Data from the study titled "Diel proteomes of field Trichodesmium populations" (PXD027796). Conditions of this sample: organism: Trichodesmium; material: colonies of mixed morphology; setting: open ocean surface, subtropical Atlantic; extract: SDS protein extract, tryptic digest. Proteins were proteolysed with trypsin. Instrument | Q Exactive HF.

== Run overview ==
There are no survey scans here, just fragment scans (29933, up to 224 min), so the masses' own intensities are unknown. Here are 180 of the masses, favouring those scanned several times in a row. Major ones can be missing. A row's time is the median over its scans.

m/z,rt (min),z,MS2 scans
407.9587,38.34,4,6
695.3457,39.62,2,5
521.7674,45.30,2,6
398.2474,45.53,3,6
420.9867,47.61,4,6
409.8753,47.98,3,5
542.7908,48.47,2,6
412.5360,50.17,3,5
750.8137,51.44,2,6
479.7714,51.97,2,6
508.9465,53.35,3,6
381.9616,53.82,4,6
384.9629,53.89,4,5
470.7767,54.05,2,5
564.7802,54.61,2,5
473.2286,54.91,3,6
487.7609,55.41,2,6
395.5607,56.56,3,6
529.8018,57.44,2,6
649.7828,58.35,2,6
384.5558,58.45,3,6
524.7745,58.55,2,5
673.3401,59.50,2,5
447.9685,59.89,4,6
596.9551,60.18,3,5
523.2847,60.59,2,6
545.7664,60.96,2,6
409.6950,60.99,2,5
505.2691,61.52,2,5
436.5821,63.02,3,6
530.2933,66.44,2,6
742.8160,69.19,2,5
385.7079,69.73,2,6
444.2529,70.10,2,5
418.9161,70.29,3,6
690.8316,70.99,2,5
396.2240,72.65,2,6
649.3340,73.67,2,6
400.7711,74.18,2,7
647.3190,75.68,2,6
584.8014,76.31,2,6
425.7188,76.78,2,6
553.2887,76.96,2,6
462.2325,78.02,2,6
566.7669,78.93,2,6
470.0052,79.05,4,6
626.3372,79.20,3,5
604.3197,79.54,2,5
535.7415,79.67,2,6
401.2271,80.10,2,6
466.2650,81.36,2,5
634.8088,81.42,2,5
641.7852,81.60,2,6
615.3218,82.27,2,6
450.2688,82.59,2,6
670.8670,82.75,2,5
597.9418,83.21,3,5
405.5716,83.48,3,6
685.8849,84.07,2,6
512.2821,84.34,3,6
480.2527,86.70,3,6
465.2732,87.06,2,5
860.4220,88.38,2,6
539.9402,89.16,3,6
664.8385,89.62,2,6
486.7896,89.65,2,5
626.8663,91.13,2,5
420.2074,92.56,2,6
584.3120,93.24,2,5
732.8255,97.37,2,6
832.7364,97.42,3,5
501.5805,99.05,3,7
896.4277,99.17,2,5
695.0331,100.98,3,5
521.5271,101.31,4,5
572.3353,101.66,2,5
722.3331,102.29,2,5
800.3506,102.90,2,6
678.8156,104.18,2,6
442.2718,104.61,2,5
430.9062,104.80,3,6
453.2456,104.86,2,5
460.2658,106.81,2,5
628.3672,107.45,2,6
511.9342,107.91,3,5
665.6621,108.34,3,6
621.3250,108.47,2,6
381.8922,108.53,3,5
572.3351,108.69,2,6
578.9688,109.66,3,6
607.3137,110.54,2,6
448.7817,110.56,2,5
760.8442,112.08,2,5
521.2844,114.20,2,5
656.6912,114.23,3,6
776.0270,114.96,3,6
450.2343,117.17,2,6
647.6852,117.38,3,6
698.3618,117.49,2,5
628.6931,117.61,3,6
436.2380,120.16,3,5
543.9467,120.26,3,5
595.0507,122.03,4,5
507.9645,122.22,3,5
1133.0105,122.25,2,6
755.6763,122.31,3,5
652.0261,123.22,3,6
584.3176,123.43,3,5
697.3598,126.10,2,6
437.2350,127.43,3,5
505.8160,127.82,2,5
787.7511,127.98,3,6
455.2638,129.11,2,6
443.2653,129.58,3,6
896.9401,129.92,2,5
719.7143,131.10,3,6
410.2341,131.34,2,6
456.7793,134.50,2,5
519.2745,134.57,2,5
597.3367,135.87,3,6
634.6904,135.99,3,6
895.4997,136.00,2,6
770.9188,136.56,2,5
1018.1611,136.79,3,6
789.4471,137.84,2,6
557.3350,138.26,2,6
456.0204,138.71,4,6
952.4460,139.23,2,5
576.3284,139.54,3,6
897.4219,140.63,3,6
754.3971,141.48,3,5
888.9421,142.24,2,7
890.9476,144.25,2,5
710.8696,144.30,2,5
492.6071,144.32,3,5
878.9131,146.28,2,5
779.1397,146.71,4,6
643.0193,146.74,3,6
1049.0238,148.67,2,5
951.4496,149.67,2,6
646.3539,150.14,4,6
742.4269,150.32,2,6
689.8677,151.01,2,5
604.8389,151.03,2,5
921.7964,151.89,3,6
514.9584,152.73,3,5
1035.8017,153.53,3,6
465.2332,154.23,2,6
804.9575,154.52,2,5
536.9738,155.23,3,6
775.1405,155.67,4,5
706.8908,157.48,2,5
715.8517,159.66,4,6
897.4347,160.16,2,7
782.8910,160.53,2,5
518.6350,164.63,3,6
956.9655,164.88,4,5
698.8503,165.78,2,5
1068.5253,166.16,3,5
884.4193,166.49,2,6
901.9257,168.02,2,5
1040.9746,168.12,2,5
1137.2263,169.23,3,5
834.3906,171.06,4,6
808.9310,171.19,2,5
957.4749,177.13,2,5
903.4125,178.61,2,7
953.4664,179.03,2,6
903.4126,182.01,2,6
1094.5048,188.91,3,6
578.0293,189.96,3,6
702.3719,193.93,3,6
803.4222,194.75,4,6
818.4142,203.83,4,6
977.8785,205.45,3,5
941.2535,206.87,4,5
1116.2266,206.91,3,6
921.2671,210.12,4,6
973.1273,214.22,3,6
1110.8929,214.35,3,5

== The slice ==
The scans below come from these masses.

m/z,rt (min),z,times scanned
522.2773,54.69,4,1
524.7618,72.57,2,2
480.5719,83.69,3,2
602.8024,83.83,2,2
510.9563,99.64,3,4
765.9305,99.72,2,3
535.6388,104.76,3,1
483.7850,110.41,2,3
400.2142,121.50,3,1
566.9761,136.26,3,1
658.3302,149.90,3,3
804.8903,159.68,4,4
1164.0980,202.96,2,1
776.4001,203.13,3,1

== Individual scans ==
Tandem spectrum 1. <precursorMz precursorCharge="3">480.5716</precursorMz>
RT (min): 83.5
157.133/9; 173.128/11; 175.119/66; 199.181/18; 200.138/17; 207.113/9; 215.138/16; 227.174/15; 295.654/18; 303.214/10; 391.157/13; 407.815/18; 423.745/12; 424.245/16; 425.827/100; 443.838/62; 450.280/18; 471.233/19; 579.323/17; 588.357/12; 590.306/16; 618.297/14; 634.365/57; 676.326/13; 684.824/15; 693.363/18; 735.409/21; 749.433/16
Peptide: AGARDFENEFKR (confidence 99%)
Fragment ions: 175.119 is y1 | 303.214 is y2 | 391.157 is internal FEN | 450.280 is y3 | 471.233 is b5 | 579.323 is y4 | 590.306 is a6 | 618.297 is b6 | 676.326 is y11-NH3²⁺ | 684.824 is y11²⁺ | 693.363 is y5

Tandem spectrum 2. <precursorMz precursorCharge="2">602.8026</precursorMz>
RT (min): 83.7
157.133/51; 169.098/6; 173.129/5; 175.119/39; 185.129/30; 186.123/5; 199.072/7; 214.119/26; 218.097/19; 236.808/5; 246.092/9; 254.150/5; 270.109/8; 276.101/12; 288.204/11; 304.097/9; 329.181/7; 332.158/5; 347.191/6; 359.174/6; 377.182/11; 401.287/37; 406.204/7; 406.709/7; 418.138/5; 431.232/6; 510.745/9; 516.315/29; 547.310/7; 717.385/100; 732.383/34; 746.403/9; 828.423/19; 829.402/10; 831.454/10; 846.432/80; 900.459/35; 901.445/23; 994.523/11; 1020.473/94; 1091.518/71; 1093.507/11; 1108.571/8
Peptide: LAC(+71.04)ENTDLVR (confidence 90%)
Fragment ions: 157.133 is a2 | 175.119 is y1 | 185.129 is b2 | 218.097 is internal AC(+71.04)-CO | 246.092 is internal AC(+71.04) | 276.101 is internal C(+71.04)E-CO | 304.097 is internal C(+71.04)E | 359.174 is b3 | 418.138 is internal C(+71.04)EN | 510.745 is y8²⁺ | 717.385 is y6 | 828.423 is y7-H2O | 829.402 is y7-NH3 | 846.432 is y7 | 1020.473 is y8 | 1091.518 is y9

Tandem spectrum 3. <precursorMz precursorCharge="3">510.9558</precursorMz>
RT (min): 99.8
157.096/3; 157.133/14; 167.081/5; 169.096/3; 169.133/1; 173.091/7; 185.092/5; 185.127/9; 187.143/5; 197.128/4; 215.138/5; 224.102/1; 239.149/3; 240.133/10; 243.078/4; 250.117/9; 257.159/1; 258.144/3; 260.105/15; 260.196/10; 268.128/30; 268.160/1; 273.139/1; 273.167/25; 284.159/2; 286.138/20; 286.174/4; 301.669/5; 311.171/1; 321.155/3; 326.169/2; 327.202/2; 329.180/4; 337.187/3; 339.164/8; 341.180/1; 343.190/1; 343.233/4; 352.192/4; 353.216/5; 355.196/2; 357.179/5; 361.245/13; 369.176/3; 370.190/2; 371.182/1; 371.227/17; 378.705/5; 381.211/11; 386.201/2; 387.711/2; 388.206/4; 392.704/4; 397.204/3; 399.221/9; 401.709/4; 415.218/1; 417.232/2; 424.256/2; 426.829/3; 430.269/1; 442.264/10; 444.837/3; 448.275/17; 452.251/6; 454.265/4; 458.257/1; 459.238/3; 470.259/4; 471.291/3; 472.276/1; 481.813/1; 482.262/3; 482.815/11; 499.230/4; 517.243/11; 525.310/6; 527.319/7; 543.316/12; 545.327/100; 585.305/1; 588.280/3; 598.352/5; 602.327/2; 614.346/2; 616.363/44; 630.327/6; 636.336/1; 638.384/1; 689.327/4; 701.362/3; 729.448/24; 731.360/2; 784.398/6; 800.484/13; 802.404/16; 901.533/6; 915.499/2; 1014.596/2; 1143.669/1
Peptide: MQKEITALAPSTIK (confidence 50%); or MQKEITALAPSTLK (confidence 50%)
Mass alone cannot separate the I and L versions.
Fragment ions under the best match: 157.096 is internal PS-CO | 157.133 is internal AL-CO | 167.081 is internal PS-H2O | 169.096 is internal AP | 173.091 is internal TA | 185.092 is internal PS | 185.127 is internal AL | 187.143 is internal IT-CO | 197.128 is internal IT-H2O | 215.138 is internal IT | 240.133 is internal KE-H2O | 243.078 is b2-NH3 | 250.117 is b4-H2O²⁺ | 257.159 is internal QK | 258.144 is internal KE | 260.105 is b2 | 260.196 is y2 | 268.128 is internal PST-H2O | 273.167 is y5²⁺ | 286.138 is internal PST | 286.174 is internal ITA | 343.233 is y3-H2O | 353.216 is internal ALAP | 361.245 is y3 | 370.190 is b3-H2O | 371.227 is internal KEI | 386.201 is internal QKE | 392.704 is b7-H2O²⁺ | 399.221 is internal PSTI | 401.709 is b7²⁺ | 415.218 is internal EITA | 430.269 is y4-H2O | 442.264 is y9-H2O²⁺ | 448.275 is y4 | 472.276 is internal KEIT | 499.230 is b4-H2O | 517.243 is b4 | 527.319 is y5-H2O | 545.327 is y5 | 598.352 is y6-H2O | 602.327 is a5 | 616.363 is y6 | 630.327 is b5 | 636.336 is b12²⁺ | 729.448 is y7 | 784.398 is b7-H2O | 800.484 is y8 | 802.404 is b7 | 901.533 is y9 | 915.499 is b8 | 1143.669 is y11

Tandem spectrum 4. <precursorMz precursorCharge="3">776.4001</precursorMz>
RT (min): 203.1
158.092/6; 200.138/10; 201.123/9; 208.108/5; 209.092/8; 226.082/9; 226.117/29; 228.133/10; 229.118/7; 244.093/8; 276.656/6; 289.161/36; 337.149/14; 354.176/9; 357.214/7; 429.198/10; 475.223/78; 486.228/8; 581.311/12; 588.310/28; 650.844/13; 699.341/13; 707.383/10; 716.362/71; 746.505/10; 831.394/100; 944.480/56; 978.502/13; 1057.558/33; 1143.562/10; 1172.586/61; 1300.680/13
Peptide: ENKNLADEIKDLLDQLGEGGR (confidence 99%)
Fragment ions: 158.092 is y1-NH3 | 200.138 is internal NL-CO | 201.123 is internal DL-CO | 226.082 is b2-H2O | 228.133 is internal NL | 229.118 is internal DL | 244.093 is b2 | 289.161 is y3 | 354.176 is b3-H2O | 357.214 is internal IKD | 429.198 is internal LADE | 475.223 is y5 | 486.228 is b4 | 588.310 is y6 | 650.844 is y12²⁺ | 699.341 is y7-NH3 | 707.383 is y13²⁺ | 716.362 is y7 | 831.394 is y8 | 944.480 is y9 | 978.502 is y18²⁺ | 1057.558 is y10 | 1172.586 is y11 | 1300.680 is y12

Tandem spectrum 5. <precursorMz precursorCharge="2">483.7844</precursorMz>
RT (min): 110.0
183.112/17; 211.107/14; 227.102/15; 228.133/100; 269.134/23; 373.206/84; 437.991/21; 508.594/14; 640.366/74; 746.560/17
Peptide: INVPELPGK (confidence 80%)
Fragment ions: 211.107 is b2-NH3 | 227.102 is internal PE | 228.133 is b2 | 640.366 is y6

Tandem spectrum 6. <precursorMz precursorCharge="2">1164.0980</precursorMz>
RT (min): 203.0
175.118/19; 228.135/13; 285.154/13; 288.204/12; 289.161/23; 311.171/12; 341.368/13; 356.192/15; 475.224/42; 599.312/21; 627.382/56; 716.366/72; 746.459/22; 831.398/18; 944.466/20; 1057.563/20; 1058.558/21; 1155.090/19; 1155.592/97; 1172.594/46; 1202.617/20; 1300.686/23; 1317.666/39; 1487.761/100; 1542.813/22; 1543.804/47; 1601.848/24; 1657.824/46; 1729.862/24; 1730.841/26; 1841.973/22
The same neutral mass as scan 4, at another charge and at about the same time. The peaks in common include scan 4's y3, y5, y7, y8, y9, y10, y11 and y12.
Peptide: ENKNLADEIKDLLDQLGEGGR (confidence 99%)
Fragment ions: 175.118 is y1 | 228.135 is internal NL | 289.161 is y3 | 475.224 is y5 | 599.312 is b5 | 716.366 is y7 | 831.398 is y8 | 944.466 is y9 | 1057.563 is y10 | 1058.558 is y10 13C | 1155.090 is precursor-H2O²⁺ | 1155.592 is b10 | 1172.594 is y11 | 1300.686 is y12 | 1542.813 is y14 | 1657.824 is y15 | 1841.973 is y17

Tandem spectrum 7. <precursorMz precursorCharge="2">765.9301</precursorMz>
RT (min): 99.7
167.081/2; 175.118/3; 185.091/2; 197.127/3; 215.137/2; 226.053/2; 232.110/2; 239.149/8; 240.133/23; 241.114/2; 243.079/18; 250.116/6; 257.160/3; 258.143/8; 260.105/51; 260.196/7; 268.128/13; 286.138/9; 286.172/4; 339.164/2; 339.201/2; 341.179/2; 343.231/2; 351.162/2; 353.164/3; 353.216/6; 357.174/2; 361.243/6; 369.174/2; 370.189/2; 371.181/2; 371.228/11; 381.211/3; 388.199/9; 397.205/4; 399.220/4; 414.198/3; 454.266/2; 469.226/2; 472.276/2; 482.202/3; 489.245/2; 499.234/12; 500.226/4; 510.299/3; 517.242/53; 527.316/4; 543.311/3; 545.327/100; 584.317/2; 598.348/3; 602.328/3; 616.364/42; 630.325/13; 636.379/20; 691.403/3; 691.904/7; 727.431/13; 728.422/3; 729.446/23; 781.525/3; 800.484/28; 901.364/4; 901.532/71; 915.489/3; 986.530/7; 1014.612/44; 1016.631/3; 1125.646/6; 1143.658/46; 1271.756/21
Peptide: MQKEITALAPSTIK (confidence 50%); or MQKEITALAPSTLK (confidence 50%)
Mass alone cannot separate the I and L versions.
Fragment ions under the best match: 167.081 is internal PS-H2O | 185.091 is internal PS | 197.127 is internal IT-H2O | 215.137 is internal IT | 232.110 is a2 | 240.133 is internal KE-H2O | 243.079 is b2-NH3 | 257.160 is internal QK | 258.143 is internal KE | 260.105 is b2 | 260.196 is y2 | 268.128 is internal PST-H2O | 286.138 is internal PST | 286.172 is internal ITA | 343.231 is y3-H2O | 353.216 is internal ALAP | 357.174 is internal APST | 361.243 is y3 | 370.189 is b3-H2O | 371.228 is internal KEI | 388.199 is b3 | 399.220 is internal PSTI | 472.276 is internal KEIT | 489.245 is a4 | 499.234 is b4-H2O | 517.242 is b4 | 527.316 is y5-H2O | 545.327 is y5 | 598.348 is y6-H2O | 602.328 is a5 | 616.364 is y6 | 630.325 is b5 | 636.379 is y12²⁺ | 691.403 is y13-H2O²⁺ | 729.446 is y7 | 800.484 is y8 | 901.532 is y9 | 915.489 is b8 | 986.530 is b9 | 1014.612 is y10 | 1125.646 is y11-H2O | 1143.658 is y11 | 1271.756 is y12

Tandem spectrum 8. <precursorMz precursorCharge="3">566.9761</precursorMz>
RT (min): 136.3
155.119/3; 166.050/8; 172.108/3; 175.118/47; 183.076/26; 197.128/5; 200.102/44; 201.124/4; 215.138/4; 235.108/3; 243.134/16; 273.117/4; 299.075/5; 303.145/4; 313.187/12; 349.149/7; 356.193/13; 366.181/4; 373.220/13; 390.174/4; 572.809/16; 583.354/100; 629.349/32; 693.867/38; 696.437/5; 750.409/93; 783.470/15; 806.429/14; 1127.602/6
Peptide: AQLELSQVR(+14.02)QEIDR (confidence 15%); or AQLELSQVRQE(+14.02)IDR (confidence 15%)
Same sequence; the site is what is uncertain.
Fragment ions under the best match: 172.108 is a2 | 175.118 is y1 | 183.076 is b2-NH3 | 200.102 is b2 | 201.124 is internal LS | 215.138 is internal LE-CO | 243.134 is internal LE | 273.117 is y2-NH3 | 313.187 is b3 | 572.809 is y9²⁺ | 629.349 is y10²⁺ | 693.867 is y11²⁺ | 750.409 is y12²⁺

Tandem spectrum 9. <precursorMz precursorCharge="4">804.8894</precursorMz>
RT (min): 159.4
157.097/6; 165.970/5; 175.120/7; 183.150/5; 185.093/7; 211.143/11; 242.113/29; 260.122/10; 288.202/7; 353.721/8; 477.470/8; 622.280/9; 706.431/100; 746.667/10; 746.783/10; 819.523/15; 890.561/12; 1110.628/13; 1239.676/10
Peptide: TTGLVC(+57.02)DSGDGVSHM(+15.99)VPVYEGFALPHAILR picked at isotope +2 (confidence 40%); or TTGLVC(+57.02)DSGDGVSH(+15.99)MVPVYEGFALPHAILR picked at isotope +2 (confidence 10%); or TTGLVC(+57.02)DSGDGVSHMVP(+15.99)VYEGFALPHAILR picked at isotope +2 (confidence 5%)
Same sequence; the site is what is uncertain.
Fragment ions under the best match: 157.097 is internal GV | 175.120 is y1 | 183.150 is internal LP-CO | 185.093 is b2-H2O | 211.143 is internal LP | 242.113 is b3-H2O | 260.122 is b3 | 288.202 is y2 | 353.721 is y6²⁺ | 706.431 is y6 | 819.523 is y7 | 890.561 is y8

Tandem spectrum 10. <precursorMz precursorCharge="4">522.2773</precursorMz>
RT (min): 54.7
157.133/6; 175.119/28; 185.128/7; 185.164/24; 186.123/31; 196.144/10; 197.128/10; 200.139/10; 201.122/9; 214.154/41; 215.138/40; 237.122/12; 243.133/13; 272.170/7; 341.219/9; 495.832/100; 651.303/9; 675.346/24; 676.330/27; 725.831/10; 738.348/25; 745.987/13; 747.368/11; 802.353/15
Peptide: no peptide assigned

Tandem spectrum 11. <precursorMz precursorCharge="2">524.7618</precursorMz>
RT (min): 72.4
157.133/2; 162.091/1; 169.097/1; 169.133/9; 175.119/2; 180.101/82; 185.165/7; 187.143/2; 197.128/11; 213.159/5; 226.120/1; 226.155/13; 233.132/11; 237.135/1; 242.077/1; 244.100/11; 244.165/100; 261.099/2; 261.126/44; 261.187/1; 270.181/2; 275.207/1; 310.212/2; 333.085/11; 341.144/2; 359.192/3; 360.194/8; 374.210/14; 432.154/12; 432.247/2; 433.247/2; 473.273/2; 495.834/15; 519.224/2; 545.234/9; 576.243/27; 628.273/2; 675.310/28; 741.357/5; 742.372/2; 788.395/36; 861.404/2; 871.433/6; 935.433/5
Peptide: IM(+15.99)IVGC(+57.02)DPK (confidence 99%)
Fragment ions: 185.165 is internal IV-CO | 197.128 is b2-CH4SO | 213.159 is internal IV | 226.155 is y2-H2O | 233.132 is a2 | 244.165 is y2 | 261.126 is b2 | 270.181 is internal IVG | 310.212 is b3-CH4SO | 333.085 is internal GC(+57.02)D | 359.192 is y3 | 360.194 is internal M(+15.99)IV | 374.210 is b3 | 432.154 is internal VGC(+57.02)D | 473.273 is b4 | 519.224 is y4 | 576.243 is y5 | 675.310 is y6 | 741.357 is b7-CH4SO | 788.395 is y7 | 871.433 is y8-CH4SO | 935.433 is y8

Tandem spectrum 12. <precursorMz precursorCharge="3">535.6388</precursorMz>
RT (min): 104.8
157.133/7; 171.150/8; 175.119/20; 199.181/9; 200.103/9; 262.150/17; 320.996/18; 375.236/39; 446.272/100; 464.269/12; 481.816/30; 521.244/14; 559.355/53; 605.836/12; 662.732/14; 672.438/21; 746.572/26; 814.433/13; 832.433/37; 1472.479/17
Peptide: GFGTEILSQLIALSR (confidence 90%)
Fragment ions: 175.119 is y1 | 262.150 is y2 | 375.236 is y3 | 446.272 is y4 | 559.355 is y5 | 672.438 is y6

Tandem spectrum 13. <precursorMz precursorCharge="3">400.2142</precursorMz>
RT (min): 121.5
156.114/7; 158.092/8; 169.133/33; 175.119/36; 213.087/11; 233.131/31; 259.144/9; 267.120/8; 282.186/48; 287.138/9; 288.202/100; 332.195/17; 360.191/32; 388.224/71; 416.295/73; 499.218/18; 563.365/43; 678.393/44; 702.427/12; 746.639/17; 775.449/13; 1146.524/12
Peptide: VM(+15.99)YPEFK(+14.02)VR (confidence 25%); or AYSTPDKIFR picked at isotope +1 (confidence 5%)
Fragment ions under the best match: 158.092 is y1-NH3 | 175.119 is y1 | 282.186 is y4²⁺ | 416.295 is y3 | 563.365 is y4

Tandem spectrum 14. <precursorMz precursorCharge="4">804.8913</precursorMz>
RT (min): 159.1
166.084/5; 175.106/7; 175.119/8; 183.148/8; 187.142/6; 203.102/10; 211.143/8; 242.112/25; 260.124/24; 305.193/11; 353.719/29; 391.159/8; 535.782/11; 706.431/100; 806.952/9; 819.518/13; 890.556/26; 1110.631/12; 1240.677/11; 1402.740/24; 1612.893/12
Peptide: TTGLVC(+57.02)DSGDGVSHMVPVYEGYALPHAILR picked at isotope +2 (confidence 85%)
Fragment ions: 175.106 is a2 | 175.119 is y1 | 183.148 is internal LP-CO | 203.102 is b2 | 211.143 is internal LP | 242.112 is b3-H2O | 260.124 is b3 | 305.193 is y5²⁺ | 353.719 is y6²⁺ | 706.431 is y6 | 819.518 is y7 | 890.556 is y8 | 1110.631 is y10 | 1402.740 is y12

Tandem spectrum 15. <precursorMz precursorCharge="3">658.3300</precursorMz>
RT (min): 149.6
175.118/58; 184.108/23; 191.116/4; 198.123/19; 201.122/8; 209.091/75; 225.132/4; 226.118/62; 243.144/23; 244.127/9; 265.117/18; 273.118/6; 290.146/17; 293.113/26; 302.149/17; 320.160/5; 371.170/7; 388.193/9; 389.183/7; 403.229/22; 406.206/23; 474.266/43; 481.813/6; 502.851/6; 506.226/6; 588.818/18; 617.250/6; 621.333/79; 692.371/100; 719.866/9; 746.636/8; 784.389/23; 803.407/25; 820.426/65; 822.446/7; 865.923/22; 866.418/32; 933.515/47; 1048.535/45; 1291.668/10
Peptide: NKYEFDKDLQAFALDR (confidence 99%)
Fragment ions: 175.118 is y1 | 225.132 is b2-H2O | 226.118 is b2-NH3 | 243.144 is b2 | 244.127 is internal DK | 265.117 is internal YE-CO | 273.118 is y2-NH3 | 290.146 is y2 | 293.113 is internal YE | 388.193 is b3-H2O | 389.183 is b3-NH3 | 403.229 is y3 | 406.206 is b3 | 474.266 is y4 | 506.226 is internal FDKD | 588.818 is y10²⁺ | 621.333 is y5 | 692.371 is y6 | 719.866 is y12²⁺ | 784.389 is y13²⁺ | 803.407 is y7-NH3 | 820.426 is y7 | 865.923 is y14²⁺ | 866.418 is y14²⁺ 13C | 933.515 is y8 | 1048.535 is y9 | 1291.668 is y11

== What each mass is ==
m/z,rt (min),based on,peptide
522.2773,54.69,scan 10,unknown
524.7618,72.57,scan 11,IM(+15.99)IVGC(+57.02)DPK
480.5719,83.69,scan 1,AGARDFENEFKR
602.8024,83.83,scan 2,LAC(+71.04)ENTDLVR
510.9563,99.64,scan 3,MQKEITALAPSTIK (I or L uncertain)
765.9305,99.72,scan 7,MQKEITALAPSTIK (I or L uncertain)
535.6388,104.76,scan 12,GFGTEILSQLIALSR
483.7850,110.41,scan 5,INVPELPGK (uncertain)
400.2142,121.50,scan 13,VM(+15.99)YPEFK(+14.02)VR (only a guess)
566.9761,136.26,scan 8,AQLELSQVR(+14.02)QEIDR (only a guess)
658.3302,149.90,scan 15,NKYEFDKDLQAFALDR
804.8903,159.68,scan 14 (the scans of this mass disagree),TTGLVC(+57.02)DSGDGVSHMVPVYEGYALPHAILR picked at isotope +2
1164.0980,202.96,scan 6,ENKNLADEIKDLLDQLGEGGR
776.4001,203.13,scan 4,ENKNLADEIKDLLDQLGEGGR